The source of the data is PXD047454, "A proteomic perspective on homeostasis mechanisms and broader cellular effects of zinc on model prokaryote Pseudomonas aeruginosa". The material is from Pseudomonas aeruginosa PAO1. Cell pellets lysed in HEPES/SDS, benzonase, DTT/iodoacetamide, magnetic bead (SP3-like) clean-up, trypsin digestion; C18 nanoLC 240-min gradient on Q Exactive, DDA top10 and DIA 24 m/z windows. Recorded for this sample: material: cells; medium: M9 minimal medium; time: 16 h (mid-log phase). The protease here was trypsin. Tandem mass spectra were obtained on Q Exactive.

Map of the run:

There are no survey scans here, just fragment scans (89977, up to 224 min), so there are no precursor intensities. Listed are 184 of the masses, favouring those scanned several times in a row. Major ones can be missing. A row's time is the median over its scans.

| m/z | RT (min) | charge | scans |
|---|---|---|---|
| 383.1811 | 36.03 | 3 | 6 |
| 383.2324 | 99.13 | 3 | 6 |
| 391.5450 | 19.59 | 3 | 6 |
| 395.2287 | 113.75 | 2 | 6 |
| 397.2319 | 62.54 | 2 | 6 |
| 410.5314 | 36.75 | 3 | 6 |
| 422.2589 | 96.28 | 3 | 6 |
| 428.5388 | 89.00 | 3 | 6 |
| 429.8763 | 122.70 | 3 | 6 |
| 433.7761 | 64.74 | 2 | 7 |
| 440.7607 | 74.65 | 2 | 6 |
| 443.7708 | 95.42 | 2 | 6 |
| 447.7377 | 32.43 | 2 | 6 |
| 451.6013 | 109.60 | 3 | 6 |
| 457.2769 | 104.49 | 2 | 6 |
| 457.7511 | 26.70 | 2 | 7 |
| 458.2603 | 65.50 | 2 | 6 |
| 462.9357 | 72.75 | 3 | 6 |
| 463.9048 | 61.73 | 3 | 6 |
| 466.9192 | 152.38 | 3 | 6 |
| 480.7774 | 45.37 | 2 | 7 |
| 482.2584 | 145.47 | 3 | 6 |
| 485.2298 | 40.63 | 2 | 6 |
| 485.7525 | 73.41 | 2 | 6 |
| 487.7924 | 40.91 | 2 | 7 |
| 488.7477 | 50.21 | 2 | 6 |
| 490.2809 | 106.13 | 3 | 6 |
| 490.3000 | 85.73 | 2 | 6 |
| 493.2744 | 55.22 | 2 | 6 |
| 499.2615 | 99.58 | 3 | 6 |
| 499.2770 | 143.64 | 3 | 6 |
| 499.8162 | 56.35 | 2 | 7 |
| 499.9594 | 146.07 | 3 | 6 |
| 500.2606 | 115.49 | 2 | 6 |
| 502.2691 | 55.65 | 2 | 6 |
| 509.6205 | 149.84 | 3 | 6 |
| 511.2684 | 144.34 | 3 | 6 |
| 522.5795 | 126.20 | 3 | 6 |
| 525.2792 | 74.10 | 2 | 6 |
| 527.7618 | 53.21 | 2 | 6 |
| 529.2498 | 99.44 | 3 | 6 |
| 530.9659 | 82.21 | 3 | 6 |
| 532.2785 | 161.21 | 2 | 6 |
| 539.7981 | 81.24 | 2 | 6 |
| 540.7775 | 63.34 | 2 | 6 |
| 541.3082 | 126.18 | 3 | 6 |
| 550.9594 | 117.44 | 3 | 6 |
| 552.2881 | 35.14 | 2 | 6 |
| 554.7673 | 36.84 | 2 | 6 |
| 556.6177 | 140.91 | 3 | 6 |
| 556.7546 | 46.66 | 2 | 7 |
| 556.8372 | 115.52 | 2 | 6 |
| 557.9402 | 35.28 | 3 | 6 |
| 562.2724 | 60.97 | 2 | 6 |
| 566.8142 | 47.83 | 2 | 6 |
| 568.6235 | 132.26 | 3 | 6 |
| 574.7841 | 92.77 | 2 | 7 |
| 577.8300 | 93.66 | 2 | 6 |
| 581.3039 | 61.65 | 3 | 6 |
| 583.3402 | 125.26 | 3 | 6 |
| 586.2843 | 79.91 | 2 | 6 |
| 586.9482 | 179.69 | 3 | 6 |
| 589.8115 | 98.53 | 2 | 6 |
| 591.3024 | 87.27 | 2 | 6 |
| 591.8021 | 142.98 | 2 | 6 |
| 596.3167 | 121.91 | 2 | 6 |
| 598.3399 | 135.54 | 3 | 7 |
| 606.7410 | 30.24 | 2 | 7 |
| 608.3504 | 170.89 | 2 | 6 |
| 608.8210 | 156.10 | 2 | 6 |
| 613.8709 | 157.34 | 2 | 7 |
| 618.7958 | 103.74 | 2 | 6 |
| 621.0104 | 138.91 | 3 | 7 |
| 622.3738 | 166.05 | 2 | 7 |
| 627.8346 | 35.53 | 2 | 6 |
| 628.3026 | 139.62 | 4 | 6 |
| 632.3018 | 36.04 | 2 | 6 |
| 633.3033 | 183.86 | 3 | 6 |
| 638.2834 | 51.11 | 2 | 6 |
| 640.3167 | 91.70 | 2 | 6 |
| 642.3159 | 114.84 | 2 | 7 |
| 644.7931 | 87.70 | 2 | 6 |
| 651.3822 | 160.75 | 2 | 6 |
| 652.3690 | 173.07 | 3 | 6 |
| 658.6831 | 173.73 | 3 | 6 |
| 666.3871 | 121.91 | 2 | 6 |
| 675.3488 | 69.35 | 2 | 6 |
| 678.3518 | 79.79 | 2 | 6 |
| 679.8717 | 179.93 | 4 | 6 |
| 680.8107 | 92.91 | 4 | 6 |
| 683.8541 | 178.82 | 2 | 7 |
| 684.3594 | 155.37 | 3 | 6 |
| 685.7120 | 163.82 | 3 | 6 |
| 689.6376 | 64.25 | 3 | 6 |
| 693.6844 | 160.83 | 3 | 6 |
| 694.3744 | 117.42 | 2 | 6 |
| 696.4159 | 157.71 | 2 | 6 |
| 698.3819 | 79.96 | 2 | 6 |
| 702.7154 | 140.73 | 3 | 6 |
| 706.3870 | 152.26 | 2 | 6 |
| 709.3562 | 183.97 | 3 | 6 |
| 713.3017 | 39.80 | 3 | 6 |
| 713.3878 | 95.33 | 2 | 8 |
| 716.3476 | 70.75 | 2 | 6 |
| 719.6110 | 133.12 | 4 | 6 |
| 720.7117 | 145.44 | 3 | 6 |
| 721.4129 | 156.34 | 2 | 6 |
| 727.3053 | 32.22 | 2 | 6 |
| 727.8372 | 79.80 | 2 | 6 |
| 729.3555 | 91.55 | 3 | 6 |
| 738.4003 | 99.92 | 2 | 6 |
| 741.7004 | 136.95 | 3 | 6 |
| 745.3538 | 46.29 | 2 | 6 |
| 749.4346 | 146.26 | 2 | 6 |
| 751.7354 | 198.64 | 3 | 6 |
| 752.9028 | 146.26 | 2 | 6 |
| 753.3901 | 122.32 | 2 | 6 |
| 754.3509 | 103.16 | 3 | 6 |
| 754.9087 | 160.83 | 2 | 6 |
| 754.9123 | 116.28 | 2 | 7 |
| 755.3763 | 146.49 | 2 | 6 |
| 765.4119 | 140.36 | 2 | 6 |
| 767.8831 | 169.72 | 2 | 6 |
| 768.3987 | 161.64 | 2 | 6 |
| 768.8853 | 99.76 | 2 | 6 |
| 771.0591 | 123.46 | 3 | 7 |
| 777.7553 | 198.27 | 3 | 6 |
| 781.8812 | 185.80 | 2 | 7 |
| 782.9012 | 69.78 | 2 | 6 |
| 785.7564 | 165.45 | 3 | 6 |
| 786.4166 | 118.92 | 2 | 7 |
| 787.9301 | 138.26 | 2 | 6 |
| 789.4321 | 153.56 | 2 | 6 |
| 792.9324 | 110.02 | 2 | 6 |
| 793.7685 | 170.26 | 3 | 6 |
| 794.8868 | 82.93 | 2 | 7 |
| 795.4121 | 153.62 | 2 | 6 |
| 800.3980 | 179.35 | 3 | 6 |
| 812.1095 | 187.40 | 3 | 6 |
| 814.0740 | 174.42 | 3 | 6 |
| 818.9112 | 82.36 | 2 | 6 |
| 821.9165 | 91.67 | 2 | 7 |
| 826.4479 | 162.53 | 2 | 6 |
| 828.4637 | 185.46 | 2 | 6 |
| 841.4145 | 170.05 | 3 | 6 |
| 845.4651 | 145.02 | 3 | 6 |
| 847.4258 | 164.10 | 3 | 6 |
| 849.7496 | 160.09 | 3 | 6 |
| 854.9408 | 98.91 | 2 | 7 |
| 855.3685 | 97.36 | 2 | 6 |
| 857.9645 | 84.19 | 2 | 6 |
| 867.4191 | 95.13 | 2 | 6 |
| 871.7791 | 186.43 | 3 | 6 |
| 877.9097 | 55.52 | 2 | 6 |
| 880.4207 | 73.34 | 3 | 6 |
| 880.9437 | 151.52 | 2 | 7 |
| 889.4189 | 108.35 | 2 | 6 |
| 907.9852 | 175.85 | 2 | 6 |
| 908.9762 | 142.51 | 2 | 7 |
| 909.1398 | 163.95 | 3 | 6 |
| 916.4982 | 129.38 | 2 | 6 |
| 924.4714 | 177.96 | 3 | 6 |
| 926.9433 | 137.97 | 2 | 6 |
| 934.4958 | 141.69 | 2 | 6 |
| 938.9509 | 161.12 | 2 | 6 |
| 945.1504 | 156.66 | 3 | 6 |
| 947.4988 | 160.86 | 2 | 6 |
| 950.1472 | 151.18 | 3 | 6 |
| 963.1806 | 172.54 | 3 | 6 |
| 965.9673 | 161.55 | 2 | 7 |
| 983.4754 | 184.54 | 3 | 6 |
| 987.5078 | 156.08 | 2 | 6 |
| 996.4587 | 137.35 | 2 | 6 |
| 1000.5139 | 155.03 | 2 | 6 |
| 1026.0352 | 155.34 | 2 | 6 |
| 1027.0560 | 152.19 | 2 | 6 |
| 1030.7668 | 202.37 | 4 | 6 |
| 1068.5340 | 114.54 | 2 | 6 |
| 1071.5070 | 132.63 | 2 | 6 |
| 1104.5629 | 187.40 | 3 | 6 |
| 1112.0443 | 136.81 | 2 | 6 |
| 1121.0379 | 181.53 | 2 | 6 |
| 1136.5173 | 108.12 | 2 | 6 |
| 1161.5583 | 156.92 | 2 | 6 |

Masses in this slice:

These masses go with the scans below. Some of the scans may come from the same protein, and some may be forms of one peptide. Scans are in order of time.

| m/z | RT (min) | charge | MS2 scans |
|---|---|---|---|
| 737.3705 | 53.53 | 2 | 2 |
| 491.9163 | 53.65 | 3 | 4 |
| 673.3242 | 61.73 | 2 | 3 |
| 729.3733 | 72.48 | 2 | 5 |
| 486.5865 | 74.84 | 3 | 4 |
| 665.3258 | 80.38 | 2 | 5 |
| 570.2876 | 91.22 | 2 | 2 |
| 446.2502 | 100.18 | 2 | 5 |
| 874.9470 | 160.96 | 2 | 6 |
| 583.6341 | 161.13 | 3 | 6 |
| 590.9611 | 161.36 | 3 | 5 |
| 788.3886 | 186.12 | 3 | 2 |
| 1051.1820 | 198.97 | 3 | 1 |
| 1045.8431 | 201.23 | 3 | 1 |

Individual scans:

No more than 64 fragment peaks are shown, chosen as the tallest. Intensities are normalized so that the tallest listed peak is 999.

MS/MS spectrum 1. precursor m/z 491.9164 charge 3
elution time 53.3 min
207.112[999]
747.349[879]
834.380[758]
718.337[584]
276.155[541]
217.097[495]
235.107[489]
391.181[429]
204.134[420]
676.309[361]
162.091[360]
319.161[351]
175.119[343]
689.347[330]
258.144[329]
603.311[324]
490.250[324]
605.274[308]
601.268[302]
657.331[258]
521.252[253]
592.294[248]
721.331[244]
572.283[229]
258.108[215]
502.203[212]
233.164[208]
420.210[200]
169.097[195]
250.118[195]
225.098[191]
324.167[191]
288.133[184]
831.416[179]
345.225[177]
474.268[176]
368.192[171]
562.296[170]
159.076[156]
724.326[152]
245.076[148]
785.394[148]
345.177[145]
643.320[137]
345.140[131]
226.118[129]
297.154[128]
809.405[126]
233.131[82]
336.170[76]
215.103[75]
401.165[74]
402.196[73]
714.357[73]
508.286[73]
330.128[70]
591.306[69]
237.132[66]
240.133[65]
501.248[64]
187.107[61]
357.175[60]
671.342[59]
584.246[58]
Possible identities:
- KM[+15.9949]PQAAIDEEVAR (confidence 0.90)
Source protein: Probable ATP-binding component of ABC transporter (PA3187, Q9HZ51)
Annotated peaks: 718.337 [y6], 175.119 [y1], 603.311 [y5], 572.283 [b5], 831.416 [y7], 345.225 [y3], 474.268 [y4], 643.320 [b6], 508.286 [b5-CH4SO], 501.248 [b4]
Apparently also in the isolation window: FSAADVDEK, charge 2, m/z 491.23; its peaks: 235.107 [b2], 276.155 [y2], 391.181 [y3], 490.250 [y4], 605.274 [y5], 747.349 [y7], 834.380 [y8]

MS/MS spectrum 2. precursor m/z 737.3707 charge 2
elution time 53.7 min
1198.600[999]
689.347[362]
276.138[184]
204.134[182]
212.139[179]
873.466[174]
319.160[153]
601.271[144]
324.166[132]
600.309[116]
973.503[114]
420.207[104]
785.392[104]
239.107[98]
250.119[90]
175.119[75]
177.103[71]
Possible identities:
- KM[+15.9949]PQAAIDEEVAR (confidence 0.90)
Source protein: Probable ATP-binding component of ABC transporter (PA3187, Q9HZ51)
Annotated peaks: 1198.600 [y11], 276.138 [b2], 212.139 [b2-CH4SO], 973.503 [y9], 175.119 [y1]

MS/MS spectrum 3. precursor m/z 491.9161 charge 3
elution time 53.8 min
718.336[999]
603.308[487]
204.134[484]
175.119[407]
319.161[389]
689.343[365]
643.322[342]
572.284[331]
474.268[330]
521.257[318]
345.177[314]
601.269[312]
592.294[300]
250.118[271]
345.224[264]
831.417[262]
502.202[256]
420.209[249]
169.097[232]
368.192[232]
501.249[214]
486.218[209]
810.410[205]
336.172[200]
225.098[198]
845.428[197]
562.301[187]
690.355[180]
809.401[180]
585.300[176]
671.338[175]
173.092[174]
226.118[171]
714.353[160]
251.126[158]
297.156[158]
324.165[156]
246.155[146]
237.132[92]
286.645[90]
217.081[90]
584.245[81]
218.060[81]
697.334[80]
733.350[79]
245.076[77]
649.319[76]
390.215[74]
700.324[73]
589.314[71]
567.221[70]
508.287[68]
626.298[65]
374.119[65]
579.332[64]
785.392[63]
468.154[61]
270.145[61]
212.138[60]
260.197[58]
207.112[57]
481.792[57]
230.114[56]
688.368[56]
The same precursor as scan 1. Shared peaks include scan 1's b5, b6, y1, y3, y4, y5, y6 and y7.
Possible identities:
- KM[+15.9949]PQAAIDEEVAR (confidence 0.99)
Source protein: Probable ATP-binding component of ABC transporter (PA3187, Q9HZ51)
Annotated peaks: 718.336 [y6], 603.308 [y5], 175.119 [y1], 643.322 [b6], 572.284 [b5], 474.268 [y4], 345.224 [y3], 831.417 [y7], 368.192 [int(PQAA)], 501.249 [b4], 585.300 [y5-H2O], 251.126 [b4++], 297.156 [int(PQA)], 246.155 [y2], 286.645 [b5++], 700.324 [y6-H2O], 508.287 [b5-CH4SO], 626.298 [b6-NH3], 374.119 [int(DEE)], 212.138 [b2-CH4SO]

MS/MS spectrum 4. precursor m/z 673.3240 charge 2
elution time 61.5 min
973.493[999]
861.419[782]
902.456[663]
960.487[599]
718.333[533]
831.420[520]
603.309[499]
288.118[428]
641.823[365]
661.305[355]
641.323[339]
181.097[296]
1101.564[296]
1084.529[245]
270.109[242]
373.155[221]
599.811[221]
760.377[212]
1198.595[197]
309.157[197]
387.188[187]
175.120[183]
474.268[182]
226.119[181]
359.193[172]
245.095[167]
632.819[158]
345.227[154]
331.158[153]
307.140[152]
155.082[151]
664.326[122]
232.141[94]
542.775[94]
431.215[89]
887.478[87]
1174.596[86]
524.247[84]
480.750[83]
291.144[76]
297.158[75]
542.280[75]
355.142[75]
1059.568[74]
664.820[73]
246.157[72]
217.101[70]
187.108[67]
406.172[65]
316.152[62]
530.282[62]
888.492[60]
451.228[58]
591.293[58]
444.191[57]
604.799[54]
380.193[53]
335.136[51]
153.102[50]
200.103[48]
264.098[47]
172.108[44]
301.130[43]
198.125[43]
Compared with scan 3, this peptide measures about 128.09 Da lighter. The peaks in common include scan 3's y1, y2, y3, y4, y5, y6 and y7. Shifted by that mass: scan 3's b4 to 373.155 (b3 here), b5 to 444.191 (b4 here).
Possible identities:
- M[+15.9949]PQAAIDEEVAR (confidence 0.99)
Source protein: Probable ATP-binding component of ABC transporter (PA3187, Q9HZ51)
Annotated peaks: 973.493 [y9], 902.456 [y8], 718.333 [y6], 831.420 [y7], 603.309 [y5], 641.823 [prec-CH4SO++ isotope], 641.323 [prec-CH4SO++], 181.097 [b2-CH4SO], 1101.564 [y10], 1084.529 [y10-NH3], 373.155 [b3], 599.811 [y11++], 1198.595 [y11], 309.157 [b3-CH4SO], 175.120 [y1], 474.268 [y4], 226.119 [int(PQ)], 245.095 [b2], 345.227 [y3], 664.326 [prec-H2O++], 542.775 [y10-NH3++], 297.158 [int(PQA)], 542.280 [y10-H2O++], 355.142 [b3-H2O], 664.820 [prec-NH3++], 246.157 [y2], 217.101 [a2], 451.228 [b5-CH4SO], 591.293 [y11-NH3++], 444.191 [b4], 380.193 [b4-CH4SO], 200.103 [int(QA)], 172.108 [int(QA-CO)], 198.125 [int(PQ-CO)]
Apparently also in the isolation window: ATDVVTVHYEGR, charge 2, m/z 673.84; its peaks: 232.141 [y2], 288.118 [b3], 387.188 [b4], 524.247 [y4], 661.305 [y5], 760.377 [y6], 861.419 [y7], 960.487 [y8]

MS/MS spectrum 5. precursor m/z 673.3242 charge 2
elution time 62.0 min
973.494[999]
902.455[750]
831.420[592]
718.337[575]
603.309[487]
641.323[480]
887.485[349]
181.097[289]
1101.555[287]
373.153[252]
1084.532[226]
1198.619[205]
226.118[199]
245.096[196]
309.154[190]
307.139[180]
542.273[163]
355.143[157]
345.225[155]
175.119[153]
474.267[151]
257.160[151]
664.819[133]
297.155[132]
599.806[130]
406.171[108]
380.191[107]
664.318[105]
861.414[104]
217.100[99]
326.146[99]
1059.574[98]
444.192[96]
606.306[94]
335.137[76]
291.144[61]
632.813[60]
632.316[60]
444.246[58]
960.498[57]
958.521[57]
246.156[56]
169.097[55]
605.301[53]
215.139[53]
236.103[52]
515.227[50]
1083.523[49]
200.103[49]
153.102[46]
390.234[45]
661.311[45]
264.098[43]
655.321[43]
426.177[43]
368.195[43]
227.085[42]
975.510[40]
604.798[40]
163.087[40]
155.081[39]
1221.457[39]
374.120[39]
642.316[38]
The same precursor as scan 4. Recurring here: that scan's y4, y5, y6, y7, y8, y9, y10 and y11++.
Possible identities:
- M[+15.9949]PQAAIDEEVAR (confidence 0.99)
Source protein: Probable ATP-binding component of ABC transporter (PA3187, Q9HZ51)
Annotated peaks: 973.494 [y9], 902.455 [y8], 831.420 [y7], 718.337 [y6], 603.309 [y5], 641.323 [prec-CH4SO++], 181.097 [b2-CH4SO], 1101.555 [y10], 373.153 [b3], 1084.532 [y10-NH3], 226.118 [int(PQ)], 245.096 [b2], 309.154 [b3-CH4SO], 542.273 [y10-H2O++], 355.143 [b3-H2O], 345.225 [y3], 175.119 [y1], 474.267 [y4], 664.819 [prec-H2O++ isotope], 297.155 [int(PQA)], 599.806 [y11++], 380.191 [b4-CH4SO], 664.318 [prec-H2O++], 217.100 [a2], 444.192 [b4], 246.156 [y2], 515.227 [b5], 200.103 [int(QA)], 426.177 [b4-H2O], 368.195 [int(PQAA)], 227.085 [b2-H2O], 374.120 [int(DEE)]

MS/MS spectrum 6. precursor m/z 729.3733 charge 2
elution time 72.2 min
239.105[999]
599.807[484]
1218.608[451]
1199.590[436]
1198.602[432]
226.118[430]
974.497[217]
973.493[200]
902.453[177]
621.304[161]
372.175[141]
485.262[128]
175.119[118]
Relative to scan 2, the neutral mass is about 15.99 Da lighter. Shared peaks include that scan's y1, y9 and y11.
Possible identities:
- KMPQAAIDEEVAR (confidence 0.90)
Source protein: Probable ATP-binding component of ABC transporter (PA3187, Q9HZ51)
Annotated peaks: 599.807 [y11++], 1198.602 [y11], 974.497 [y9 isotope], 973.493 [y9], 902.453 [y8], 485.262 [b4], 175.119 [y1]

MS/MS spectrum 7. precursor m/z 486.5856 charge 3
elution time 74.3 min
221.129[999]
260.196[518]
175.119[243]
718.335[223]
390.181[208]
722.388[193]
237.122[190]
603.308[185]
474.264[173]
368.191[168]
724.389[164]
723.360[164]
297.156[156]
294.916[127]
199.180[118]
Compared with scan 3, the neutral mass is about 15.99 Da lighter. The peaks in common include that scan's y1, y4, y5 and y6.
Possible identities:
- KMPQAAIDEEVAR (confidence 0.90)
Source protein: Probable ATP-binding component of ABC transporter (PA3187, Q9HZ51)
Annotated peaks: 175.119 [y1], 718.335 [y6], 722.388 [b7-H2O], 603.308 [y5], 474.264 [y4], 368.191 [int(PQAA)], 297.156 [int(PQA)]

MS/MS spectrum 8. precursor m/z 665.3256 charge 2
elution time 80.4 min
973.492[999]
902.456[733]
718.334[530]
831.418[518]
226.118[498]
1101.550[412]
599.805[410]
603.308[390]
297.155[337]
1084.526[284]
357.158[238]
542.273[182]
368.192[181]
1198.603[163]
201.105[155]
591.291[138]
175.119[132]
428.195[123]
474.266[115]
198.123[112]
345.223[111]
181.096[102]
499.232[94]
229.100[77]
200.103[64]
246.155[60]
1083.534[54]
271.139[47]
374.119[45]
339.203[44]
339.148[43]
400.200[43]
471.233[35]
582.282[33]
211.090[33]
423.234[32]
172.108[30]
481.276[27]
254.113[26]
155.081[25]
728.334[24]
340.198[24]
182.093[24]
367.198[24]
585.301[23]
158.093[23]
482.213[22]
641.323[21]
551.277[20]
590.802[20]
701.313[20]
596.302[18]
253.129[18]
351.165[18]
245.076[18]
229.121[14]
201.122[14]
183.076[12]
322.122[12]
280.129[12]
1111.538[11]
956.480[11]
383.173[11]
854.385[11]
Compared with scan 4, the neutral mass is about 16.00 Da lighter. The peaks in common include scan 4's y5, y6, y7, y8, y9, y10, y11 and y11++. Moved by the same mass: that scan's b2 to 229.100, b3 to 357.158, b4 to 428.195.
Possible identities:
- MPQAAIDEEVAR (confidence 0.99)
Source protein: Probable ATP-binding component of ABC transporter (PA3187, Q9HZ51)
Annotated peaks: 973.492 [y9], 902.456 [y8], 718.334 [y6], 831.418 [y7], 226.118 [int(PQ)], 1101.550 [y10], 599.805 [y11++], 603.308 [y5], 297.155 [int(PQA)], 1084.526 [y10-NH3], 357.158 [b3], 542.273 [y10-H2O++], 368.192 [int(PQAA)], 1198.603 [y11], 201.105 [a2], 591.291 [y11-NH3++], 175.119 [y1], 428.195 [b4], 474.266 [y4], 198.123 [int(PQ-CO)], 345.223 [y3], 499.232 [b5], 229.100 [b2], 200.103 [int(QA)], 246.155 [y2], 1083.534 [y10-H2O], 271.139 [int(QAA)], 374.119 [int(DEE)], 339.148 [b3-H2O], 400.200 [a4], 471.233 [a5], 211.090 [b2-H2O], 172.108 [int(QA-CO)], 481.276 [int(PQAAI)], 585.301 [y5-H2O], 158.093 [y1-NH3], 551.277 [y10++], 590.802 [y11-H2O++], 701.313 [y6-NH3], 596.302 [int(PQAAID)], 245.076 [int(DE)]

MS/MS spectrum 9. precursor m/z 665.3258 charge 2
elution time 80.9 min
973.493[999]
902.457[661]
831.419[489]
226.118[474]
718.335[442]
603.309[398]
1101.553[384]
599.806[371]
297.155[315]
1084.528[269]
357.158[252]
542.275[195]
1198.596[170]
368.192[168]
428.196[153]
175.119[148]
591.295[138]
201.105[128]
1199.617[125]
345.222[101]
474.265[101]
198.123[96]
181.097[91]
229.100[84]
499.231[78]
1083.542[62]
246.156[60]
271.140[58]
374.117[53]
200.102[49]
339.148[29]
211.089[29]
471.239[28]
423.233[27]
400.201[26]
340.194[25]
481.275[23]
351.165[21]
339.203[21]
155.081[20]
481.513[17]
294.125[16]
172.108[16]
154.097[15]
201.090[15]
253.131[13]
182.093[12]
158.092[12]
The same precursor as scan 8. Recurring here: that scan's y5, y6, y7, y8, y9, y10, y11 and y11++.
Possible identities:
- MPQAAIDEEVAR (confidence 0.99)
Source protein: Probable ATP-binding component of ABC transporter (PA3187, Q9HZ51)
Annotated peaks: 973.493 [y9], 902.457 [y8], 831.419 [y7], 226.118 [int(PQ)], 718.335 [y6], 603.309 [y5], 1101.553 [y10], 599.806 [y11++], 297.155 [int(PQA)], 1084.528 [y10-NH3], 357.158 [b3], 542.275 [y10-H2O++], 1198.596 [y11], 368.192 [int(PQAA)], 428.196 [b4], 175.119 [y1], 591.295 [y11-NH3++], 201.105 [a2], 345.222 [y3], 474.265 [y4], 198.123 [int(PQ-CO)], 229.100 [b2], 499.231 [b5], 1083.542 [y10-H2O], 246.156 [y2], 271.140 [int(QAA)], 374.117 [int(DEE)], 200.102 [int(QA)], 339.148 [b3-H2O], 211.089 [b2-H2O], 471.239 [a5], 400.201 [a4], 481.275 [int(PQAAI)], 172.108 [int(QA-CO)], 158.092 [y1-NH3]

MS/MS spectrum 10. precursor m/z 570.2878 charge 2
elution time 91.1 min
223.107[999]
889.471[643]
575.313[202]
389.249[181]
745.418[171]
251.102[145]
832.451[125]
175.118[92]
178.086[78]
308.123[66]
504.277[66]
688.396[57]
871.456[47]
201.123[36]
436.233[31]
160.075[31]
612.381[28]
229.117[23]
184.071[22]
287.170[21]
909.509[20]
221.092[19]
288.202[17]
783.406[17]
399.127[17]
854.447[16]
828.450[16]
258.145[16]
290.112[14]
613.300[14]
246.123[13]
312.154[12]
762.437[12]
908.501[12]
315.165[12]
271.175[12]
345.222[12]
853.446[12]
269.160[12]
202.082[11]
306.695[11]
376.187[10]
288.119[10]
Possible identities:
- SYGSGLADTLR (confidence 0.99)
Source protein: Probable ATP-binding component of ABC transporter (PA3187, Q9HZ51)
Annotated peaks: 223.107 [a2], 889.471 [y9], 575.313 [y5], 389.249 [y3], 745.418 [y7], 251.102 [b2], 832.451 [y8], 175.118 [y1], 308.123 [b3], 504.277 [y4], 688.396 [y6], 871.456 [y9-H2O], 436.233 [y9-H2O++], 184.071 [int(GSG-H2O)], 221.092 [int(YG)], 288.202 [y2], 258.145 [int(SGL)], 290.112 [b3-H2O], 315.165 [int(GSGL)], 271.175 [y2-NH3], 202.082 [int(GSG)], 288.119 [int(ADT)]

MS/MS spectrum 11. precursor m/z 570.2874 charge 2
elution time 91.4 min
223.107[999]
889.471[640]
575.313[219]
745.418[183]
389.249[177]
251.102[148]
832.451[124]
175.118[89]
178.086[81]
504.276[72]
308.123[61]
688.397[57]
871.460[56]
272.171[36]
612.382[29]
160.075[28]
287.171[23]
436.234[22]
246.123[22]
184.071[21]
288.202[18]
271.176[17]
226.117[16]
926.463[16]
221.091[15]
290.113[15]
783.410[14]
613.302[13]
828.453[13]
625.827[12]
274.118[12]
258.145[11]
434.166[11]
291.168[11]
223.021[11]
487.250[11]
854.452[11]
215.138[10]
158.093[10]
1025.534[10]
Same precursor as scan 10 and at about the same time. Shared peaks include scan 10's y2, y3, y4, y5, y6, y7, y8 and y9.
Possible identities:
- SYGSGLADTLR (confidence 0.99)
Source protein: Probable ATP-binding component of ABC transporter (PA3187, Q9HZ51)
Annotated peaks: 223.107 [a2], 889.471 [y9], 575.313 [y5], 745.418 [y7], 389.249 [y3], 251.102 [b2], 832.451 [y8], 175.118 [y1], 504.276 [y4], 308.123 [b3], 688.397 [y6], 871.460 [y9-H2O], 436.234 [y9-H2O++], 288.202 [y2], 271.176 [y2-NH3], 221.091 [int(YG)], 290.113 [b3-H2O], 258.145 [int(SGL)], 434.166 [b5-H2O], 487.250 [y4-NH3], 215.138 [int(TL)], 158.093 [y1-NH3]

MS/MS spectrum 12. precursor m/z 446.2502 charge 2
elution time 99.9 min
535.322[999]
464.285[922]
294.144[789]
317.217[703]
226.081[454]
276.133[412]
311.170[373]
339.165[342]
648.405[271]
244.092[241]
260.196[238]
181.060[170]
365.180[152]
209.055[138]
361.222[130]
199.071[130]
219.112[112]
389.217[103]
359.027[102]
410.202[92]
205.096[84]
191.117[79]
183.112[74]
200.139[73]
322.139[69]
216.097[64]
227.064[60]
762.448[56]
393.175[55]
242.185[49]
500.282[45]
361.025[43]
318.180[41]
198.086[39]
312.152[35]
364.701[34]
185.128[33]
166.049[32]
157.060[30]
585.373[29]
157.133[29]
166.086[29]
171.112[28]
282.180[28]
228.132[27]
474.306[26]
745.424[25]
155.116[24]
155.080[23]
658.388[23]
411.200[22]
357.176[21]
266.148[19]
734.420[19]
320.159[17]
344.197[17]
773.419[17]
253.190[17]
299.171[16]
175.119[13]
Possible identities:
- ENIAFGLK (confidence 0.99)
Source protein: Probable ATP-binding component of ABC transporter (PA3187, Q9HZ51)
Annotated peaks: 535.322 [y5], 464.285 [y4], 317.217 [y3], 226.081 [b2-H2O], 276.133 [int(AFG)], 339.165 [b3-H2O], 648.405 [y6], 244.092 [b2], 260.196 [y2], 219.112 [int(AF)], 389.217 [int(IAFG)], 410.202 [b4-H2O], 205.096 [int(FG)], 191.117 [int(AF-CO)], 200.139 [int(NI-CO)], 216.097 [a2], 227.064 [b2-NH3], 762.448 [y7], 242.185 [y2-H2O], 318.180 [int(FGL)], 185.128 [int(IA)], 157.133 [int(IA-CO)], 171.112 [int(GL)], 228.132 [int(NI)], 745.424 [y7-NH3], 357.176 [b3], 299.171 [int(NIA)]

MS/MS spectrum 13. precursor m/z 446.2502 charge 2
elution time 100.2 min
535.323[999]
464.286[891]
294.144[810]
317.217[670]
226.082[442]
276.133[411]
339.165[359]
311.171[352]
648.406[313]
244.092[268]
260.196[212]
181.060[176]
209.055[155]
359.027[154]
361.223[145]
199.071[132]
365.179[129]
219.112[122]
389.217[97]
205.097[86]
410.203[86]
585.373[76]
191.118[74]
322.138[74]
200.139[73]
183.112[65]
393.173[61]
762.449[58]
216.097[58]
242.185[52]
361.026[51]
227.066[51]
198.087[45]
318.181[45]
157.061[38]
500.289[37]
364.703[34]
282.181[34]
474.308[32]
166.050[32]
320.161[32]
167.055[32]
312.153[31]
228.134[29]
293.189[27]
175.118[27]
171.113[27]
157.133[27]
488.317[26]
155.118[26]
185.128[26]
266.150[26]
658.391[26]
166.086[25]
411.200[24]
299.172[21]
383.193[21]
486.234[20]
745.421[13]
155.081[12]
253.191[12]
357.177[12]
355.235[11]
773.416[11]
Same precursor as scan 12 and at about the same time. The peaks in common include scan 12's b2, b3, y2, y3, y4, y5, y6 and y7.
Possible identities:
- ENIAFGLK (confidence 0.99)
Source protein: Probable ATP-binding component of ABC transporter (PA3187, Q9HZ51)
Annotated peaks: 535.323 [y5], 464.286 [y4], 317.217 [y3], 226.082 [b2-H2O], 276.133 [int(AFG)], 339.165 [b3-H2O], 648.406 [y6], 244.092 [b2], 260.196 [y2], 219.112 [int(AF)], 389.217 [int(IAFG)], 205.097 [int(FG)], 410.203 [b4-H2O], 191.118 [int(AF-CO)], 200.139 [int(NI-CO)], 762.449 [y7], 216.097 [a2], 242.185 [y2-H2O], 227.066 [b2-NH3], 318.181 [int(FGL)], 228.134 [int(NI)], 171.113 [int(GL)], 157.133 [int(IA-CO)], 185.128 [int(IA)], 299.172 [int(NIA)], 745.421 [y7-NH3], 357.177 [b3]

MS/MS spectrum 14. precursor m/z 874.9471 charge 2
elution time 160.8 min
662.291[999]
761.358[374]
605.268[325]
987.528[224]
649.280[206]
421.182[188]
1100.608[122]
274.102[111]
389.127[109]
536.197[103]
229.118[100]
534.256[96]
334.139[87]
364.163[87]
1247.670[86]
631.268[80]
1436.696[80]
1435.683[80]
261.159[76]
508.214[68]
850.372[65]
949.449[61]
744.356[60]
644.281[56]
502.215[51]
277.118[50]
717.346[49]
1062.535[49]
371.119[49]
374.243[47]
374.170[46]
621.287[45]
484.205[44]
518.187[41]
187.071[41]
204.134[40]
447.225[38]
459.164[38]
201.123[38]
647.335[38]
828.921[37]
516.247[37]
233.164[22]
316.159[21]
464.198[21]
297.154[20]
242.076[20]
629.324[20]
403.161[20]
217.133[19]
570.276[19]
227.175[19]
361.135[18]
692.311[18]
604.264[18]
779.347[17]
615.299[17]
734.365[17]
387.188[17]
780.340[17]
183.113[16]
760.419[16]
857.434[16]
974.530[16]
Possible identities:
- IDSGEFLILVGPSGC[+57.0215]GK (confidence 0.99)
Source protein: Probable ATP-binding component of ABC transporter (PA3187, Q9HZ51)
Annotated peaks: 662.291 [y7], 761.358 [y8], 605.268 [y6], 987.528 [y10], 649.280 [b6], 421.182 [y4], 1100.608 [y11], 274.102 [int(SGE)], 389.127 [int(DSGE)], 229.118 [b2], 334.139 [int(GEF)], 364.163 [y3], 1247.670 [y12], 631.268 [b6-H2O], 261.159 [int(FL)], 508.214 [y5], 744.356 [b7-H2O], 644.281 [y7-H2O], 502.215 [b5], 277.118 [int(EF)], 374.243 [int(FLI)], 621.287 [a6], 484.205 [b5-H2O], 187.071 [int(GE)], 204.134 [y2], 447.225 [int(GEFL)], 459.164 [int(PSGC[+57.0215]G)], 201.123 [a2], 233.164 [int(FL-CO)], 227.175 [int(LI)], 857.434 [b8-H2O]

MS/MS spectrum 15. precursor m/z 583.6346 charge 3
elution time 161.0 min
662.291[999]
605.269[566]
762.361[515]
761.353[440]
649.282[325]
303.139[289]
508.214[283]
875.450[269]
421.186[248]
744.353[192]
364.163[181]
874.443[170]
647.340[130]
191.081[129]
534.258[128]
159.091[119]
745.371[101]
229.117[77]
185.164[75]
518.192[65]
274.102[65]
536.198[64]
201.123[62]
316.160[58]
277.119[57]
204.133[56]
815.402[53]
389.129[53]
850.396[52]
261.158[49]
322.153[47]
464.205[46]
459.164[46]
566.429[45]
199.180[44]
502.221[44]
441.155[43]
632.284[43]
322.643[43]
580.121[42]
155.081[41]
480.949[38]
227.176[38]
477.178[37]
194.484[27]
The same neutral mass as scan 14, at another charge and at about the same time. Recurring here: scan 14's b6, y2, y3, y4, y5, y6, y7 and y8.
Possible identities:
- IDSGEFLILVGPSGC[+57.0215]GK (confidence 0.99)
Source protein: Probable ATP-binding component of ABC transporter (PA3187, Q9HZ51)
Annotated peaks: 662.291 [y7], 605.269 [y6], 762.361 [b7], 761.353 [y8], 649.282 [b6], 303.139 [y6++], 508.214 [y5], 875.450 [b8], 421.186 [y4], 744.353 [b7-H2O], 364.163 [y3], 874.443 [y9], 229.117 [b2], 274.102 [int(SGE)], 201.123 [a2], 277.119 [int(EF)], 204.133 [y2], 389.129 [int(DSGE)], 261.158 [int(FL)], 459.164 [int(PSGC[+57.0215]G)], 199.180 [int(LI-CO)], 322.643 [y7-H2O++], 155.081 [int(GP)], 227.176 [int(LI)]

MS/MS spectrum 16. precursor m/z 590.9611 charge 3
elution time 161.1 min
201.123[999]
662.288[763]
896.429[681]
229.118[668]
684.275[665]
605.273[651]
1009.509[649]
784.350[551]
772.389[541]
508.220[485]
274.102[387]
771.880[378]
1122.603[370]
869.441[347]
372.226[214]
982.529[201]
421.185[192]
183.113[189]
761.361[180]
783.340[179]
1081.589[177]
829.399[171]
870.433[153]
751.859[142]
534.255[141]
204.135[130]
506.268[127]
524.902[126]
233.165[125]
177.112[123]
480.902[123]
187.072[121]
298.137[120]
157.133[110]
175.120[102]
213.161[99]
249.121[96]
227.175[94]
Possible identities: unknown

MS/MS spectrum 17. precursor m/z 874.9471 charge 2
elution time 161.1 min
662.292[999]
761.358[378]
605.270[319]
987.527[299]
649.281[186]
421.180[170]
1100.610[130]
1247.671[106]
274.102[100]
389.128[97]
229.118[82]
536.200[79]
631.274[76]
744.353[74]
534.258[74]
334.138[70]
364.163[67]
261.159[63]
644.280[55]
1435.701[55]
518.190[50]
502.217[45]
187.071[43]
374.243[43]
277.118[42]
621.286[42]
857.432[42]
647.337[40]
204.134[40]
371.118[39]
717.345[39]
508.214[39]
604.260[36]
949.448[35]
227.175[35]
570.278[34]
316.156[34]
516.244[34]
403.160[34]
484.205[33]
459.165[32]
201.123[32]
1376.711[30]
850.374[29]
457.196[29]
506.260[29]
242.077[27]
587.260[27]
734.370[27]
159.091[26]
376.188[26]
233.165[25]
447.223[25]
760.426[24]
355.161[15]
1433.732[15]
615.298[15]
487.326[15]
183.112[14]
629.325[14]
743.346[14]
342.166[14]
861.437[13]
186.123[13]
Same precursor as scan 14 and at about the same time. Recurring here: scan 14's y4, y5, y6, y7, y8, y10, y11 and y12.
Possible identities:
- IDSGEFLILVGPSGC[+57.0215]GK (confidence 0.99)
Source protein: Probable ATP-binding component of ABC transporter (PA3187, Q9HZ51)
Annotated peaks: 662.292 [y7], 761.358 [y8], 605.270 [y6], 987.527 [y10], 649.281 [b6], 421.180 [y4], 1100.610 [y11], 1247.671 [y12], 274.102 [int(SGE)], 389.128 [int(DSGE)], 229.118 [b2], 631.274 [b6-H2O], 744.353 [b7-H2O], 334.138 [int(GEF)], 364.163 [y3], 261.159 [int(FL)], 644.280 [y7-H2O], 502.217 [b5], 187.071 [int(GE)], 374.243 [int(FLI)], 277.118 [int(EF)], 621.286 [a6], 857.432 [b8-H2O], 204.134 [y2], 508.214 [y5], 227.175 [int(LI)], 484.205 [b5-H2O], 459.165 [int(PSGC[+57.0215]G)], 201.123 [a2], 1376.711 [y13], 587.260 [y6-H2O], 233.165 [int(FL-CO)], 447.223 [int(GEFL)], 355.161 [b4-H2O], 1433.732 [y14], 487.326 [int(FLIL)], 743.346 [y8-H2O], 186.123 [y2-H2O]

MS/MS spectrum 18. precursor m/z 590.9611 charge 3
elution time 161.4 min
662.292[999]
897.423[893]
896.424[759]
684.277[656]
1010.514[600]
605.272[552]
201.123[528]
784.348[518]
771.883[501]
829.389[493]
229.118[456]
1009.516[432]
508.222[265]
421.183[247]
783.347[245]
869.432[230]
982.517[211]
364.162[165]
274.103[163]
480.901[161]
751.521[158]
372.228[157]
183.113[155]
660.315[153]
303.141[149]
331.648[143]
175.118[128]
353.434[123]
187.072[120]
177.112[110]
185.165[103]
Against scan 15, this peptide measures about 21.98 Da heavier. The peaks in common include that scan's b2, y3, y4, y5, y6, y6++ and y7. Moved by the same mass: that scan's b7 to 784.348, b8 to 897.423.
Possible identities:
- IDSGEFLILVGPSGC[+57.0215]GK, carrying a sodium ion in place of a proton (+21.982 Da) at an undetermined site (confidence 0.90)
Source protein: Probable ATP-binding component of ABC transporter (PA3187, Q9HZ51)
Annotated peaks: 662.292 [y7], 897.423 [b8], 1010.514 [b9], 605.272 [y6], 201.123 [a2], 784.348 [b7], 771.883 [y15++], 829.389 [y16++], 229.118 [b2], 508.222 [y5], 421.183 [y4], 869.432 [a8], 982.517 [a9], 364.162 [y3], 303.141 [y6++], 331.648 [y7++]

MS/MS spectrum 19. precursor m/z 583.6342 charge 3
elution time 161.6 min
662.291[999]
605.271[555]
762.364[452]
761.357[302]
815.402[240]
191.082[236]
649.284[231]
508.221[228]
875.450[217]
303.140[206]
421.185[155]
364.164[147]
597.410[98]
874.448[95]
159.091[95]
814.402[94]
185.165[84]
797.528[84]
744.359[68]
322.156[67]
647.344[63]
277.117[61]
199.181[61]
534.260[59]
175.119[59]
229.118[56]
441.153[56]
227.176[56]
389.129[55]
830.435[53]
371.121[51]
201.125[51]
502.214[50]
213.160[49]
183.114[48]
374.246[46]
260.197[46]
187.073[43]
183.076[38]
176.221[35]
The same neutral mass as scan 14, at another charge. Recurring here: scan 14's b5, b6, y3, y4, y5, y6, y7 and y8.
Possible identities:
- IDSGEFLILVGPSGC[+57.0215]GK (confidence 0.99)
Source protein: Probable ATP-binding component of ABC transporter (PA3187, Q9HZ51)
Annotated peaks: 662.291 [y7], 605.271 [y6], 762.364 [b7], 761.357 [y8], 649.284 [b6], 508.221 [y5], 875.450 [b8], 303.140 [y6++], 421.185 [y4], 364.164 [y3], 874.448 [y9], 185.165 [int(LV-CO)], 744.359 [b7-H2O], 277.117 [int(EF)], 199.181 [int(LI-CO)], 229.118 [b2], 227.176 [int(LI)], 389.129 [int(DSGE)], 201.125 [a2], 502.214 [b5], 213.160 [int(LV)], 374.246 [int(FLI)], 187.073 [int(GE)]

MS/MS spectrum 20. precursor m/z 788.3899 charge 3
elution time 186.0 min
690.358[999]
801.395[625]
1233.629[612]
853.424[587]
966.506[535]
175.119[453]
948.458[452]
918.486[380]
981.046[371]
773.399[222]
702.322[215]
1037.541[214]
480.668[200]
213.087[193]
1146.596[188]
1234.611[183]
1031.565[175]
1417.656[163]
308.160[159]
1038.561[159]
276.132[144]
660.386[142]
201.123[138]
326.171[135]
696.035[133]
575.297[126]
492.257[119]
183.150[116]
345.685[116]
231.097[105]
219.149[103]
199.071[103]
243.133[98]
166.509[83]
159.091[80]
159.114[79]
Possible identities:
- DRDIAMVFQSYALYPTMSVR (confidence 0.90)
Source protein: Probable ATP-binding component of ABC transporter (PA3187, Q9HZ51)
Annotated peaks: 690.358 [y6], 801.395 [b7], 853.424 [y7], 966.506 [y8], 175.119 [y1], 948.458 [b8], 773.399 [a7], 702.322 [b6], 1037.541 [y9], 276.132 [int(FQ)], 575.297 [y5-H2O], 492.257 [y4], 345.685 [y6++]

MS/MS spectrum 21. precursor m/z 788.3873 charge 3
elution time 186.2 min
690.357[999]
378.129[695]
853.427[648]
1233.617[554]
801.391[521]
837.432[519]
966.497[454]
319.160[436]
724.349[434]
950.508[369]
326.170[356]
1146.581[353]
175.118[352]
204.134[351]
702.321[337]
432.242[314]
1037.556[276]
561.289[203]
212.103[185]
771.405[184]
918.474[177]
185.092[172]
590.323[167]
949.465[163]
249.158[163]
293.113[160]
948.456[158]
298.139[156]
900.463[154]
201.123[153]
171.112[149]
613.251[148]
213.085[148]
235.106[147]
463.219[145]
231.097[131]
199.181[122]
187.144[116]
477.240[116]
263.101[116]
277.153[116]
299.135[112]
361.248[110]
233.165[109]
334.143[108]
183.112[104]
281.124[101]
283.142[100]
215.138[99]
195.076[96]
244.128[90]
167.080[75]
Same precursor as scan 20 and at about the same time. The peaks in common include scan 20's b6, b7, b8, y1, y6, y7 and y8.
Possible identities:
- DRDIAMVFQSYALYPTMSVR (confidence 0.90)
Source protein: Probable ATP-binding component of ABC transporter (PA3187, Q9HZ51)
Annotated peaks: 690.357 [y6], 853.427 [y7], 801.391 [b7], 966.497 [y8], 175.118 [y1], 702.321 [b6], 949.465 [y8-NH3], 948.456 [b8]
Apparently also in the isolation window: FDDIYPNSANEFIIYEIDGK, charge 3, m/z 788.37; its peaks: 204.134 [y2], 263.101 [b2], 319.160 [y3], 378.129 [b3], 432.242 [y4], 561.289 [y5], 724.349 [y6], 837.432 [y7]

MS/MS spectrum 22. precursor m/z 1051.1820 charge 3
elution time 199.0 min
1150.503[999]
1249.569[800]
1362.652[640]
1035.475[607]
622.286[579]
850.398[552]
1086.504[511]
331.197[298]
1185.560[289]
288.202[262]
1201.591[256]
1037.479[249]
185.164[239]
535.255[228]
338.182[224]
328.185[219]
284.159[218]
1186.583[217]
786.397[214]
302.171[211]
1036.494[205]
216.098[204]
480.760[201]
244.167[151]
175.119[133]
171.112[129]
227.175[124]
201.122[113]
Possible identities:
- STLMNC[+57.0215]IAGLESITGGAILVDGQDISGM[+15.9949]SPK (confidence 0.90)
Source protein: Probable ATP-binding component of ABC transporter (PA3187, Q9HZ51)
Annotated peaks: 1150.503 [y11], 1249.569 [y12], 1362.652 [y13], 1035.475 [y10], 622.286 [y6], 850.398 [y8], 1086.504 [y11-CH4SO], 331.197 [y3], 535.255 [y5], 328.185 [int(LVD)], 284.159 [b3-H2O], 786.397 [y8-CH4SO], 302.171 [b3], 216.098 [int(TGG)], 244.167 [y2], 171.112 [int(GL)], 227.175 [int(IL)], 201.122 [int(SI)]

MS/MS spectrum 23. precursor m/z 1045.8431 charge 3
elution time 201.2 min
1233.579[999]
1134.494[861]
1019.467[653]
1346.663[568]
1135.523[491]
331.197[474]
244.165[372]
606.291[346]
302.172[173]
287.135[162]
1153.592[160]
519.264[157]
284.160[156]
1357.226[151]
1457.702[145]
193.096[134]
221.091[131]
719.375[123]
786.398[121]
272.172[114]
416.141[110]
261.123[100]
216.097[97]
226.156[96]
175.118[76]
Compared with scan 22, this peptide measures about 16.02 Da lighter. The peaks in common include scan 22's b3, y2 and y3. Moved by the same mass: scan 22's y12 to 1233.579, y13 to 1346.663.
Possible identities:
- STLMNC[+57.0215]IAGLESITGGAILVDGQDISGMSPK (confidence 0.90)
Source protein: Probable ATP-binding component of ABC transporter (PA3187, Q9HZ51)
Annotated peaks: 1233.579 [y12], 1346.663 [y13], 331.197 [y3], 244.165 [y2], 606.291 [y6], 302.172 [b3], 287.135 [int(TGGA)], 519.264 [y5], 284.160 [b3-H2O], 719.375 [y7], 416.141 [int(DGQD)], 216.097 [int(TGG)], 226.156 [y2-H2O]

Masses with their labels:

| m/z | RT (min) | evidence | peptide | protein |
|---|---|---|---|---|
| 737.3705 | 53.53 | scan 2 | KM[+15.9949]PQAAIDEEVAR | Probable ATP-binding component of ABC transporter (Q9HZ51) |
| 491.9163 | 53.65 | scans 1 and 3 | KM[+15.9949]PQAAIDEEVAR | Probable ATP-binding component of ABC transporter (Q9HZ51) |
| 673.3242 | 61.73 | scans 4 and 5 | M[+15.9949]PQAAIDEEVAR | Probable ATP-binding component of ABC transporter (Q9HZ51) |
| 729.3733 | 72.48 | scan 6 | KMPQAAIDEEVAR | Probable ATP-binding component of ABC transporter (Q9HZ51) |
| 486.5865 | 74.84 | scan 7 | KMPQAAIDEEVAR | Probable ATP-binding component of ABC transporter (Q9HZ51) |
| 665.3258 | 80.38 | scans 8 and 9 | MPQAAIDEEVAR | Probable ATP-binding component of ABC transporter (Q9HZ51) |
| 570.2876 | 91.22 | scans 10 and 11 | SYGSGLADTLR | Probable ATP-binding component of ABC transporter (Q9HZ51) |
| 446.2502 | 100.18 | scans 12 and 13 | ENIAFGLK | Probable ATP-binding component of ABC transporter (Q9HZ51) |
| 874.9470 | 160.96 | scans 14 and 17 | IDSGEFLILVGPSGC[+57.0215]GK | Probable ATP-binding component of ABC transporter (Q9HZ51) |
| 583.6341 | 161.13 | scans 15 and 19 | IDSGEFLILVGPSGC[+57.0215]GK | Probable ATP-binding component of ABC transporter (Q9HZ51) |
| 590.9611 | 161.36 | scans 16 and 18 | IDSGEFLILVGPSGC[+57.0215]GK plus a sodium ion in place of a proton (+21.982 Da), site not determined | Probable ATP-binding component of ABC transporter (Q9HZ51) |
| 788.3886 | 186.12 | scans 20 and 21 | DRDIAMVFQSYALYPTMSVR | Probable ATP-binding component of ABC transporter (Q9HZ51) |
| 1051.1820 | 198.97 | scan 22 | STLMNC[+57.0215]IAGLESITGGAILVDGQDISGM[+15.9949]SPK | Probable ATP-binding component of ABC transporter (Q9HZ51) |
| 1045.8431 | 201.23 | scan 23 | STLMNC[+57.0215]IAGLESITGGAILVDGQDISGMSPK | Probable ATP-binding component of ABC transporter (Q9HZ51) |

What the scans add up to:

- Scans 1, 2, 3, 4, 5, 6, 7, 8, 9, 10, 11, 12, 13, 14, 15, 17, 18, 19, 20, 21, 22 and 23: 7 peptides of Probable ATP-binding component of ABC transporter (PA3187, Q9HZ51). These scans cover residues 12-22, 28-103 and 106-118 of its 386 residues.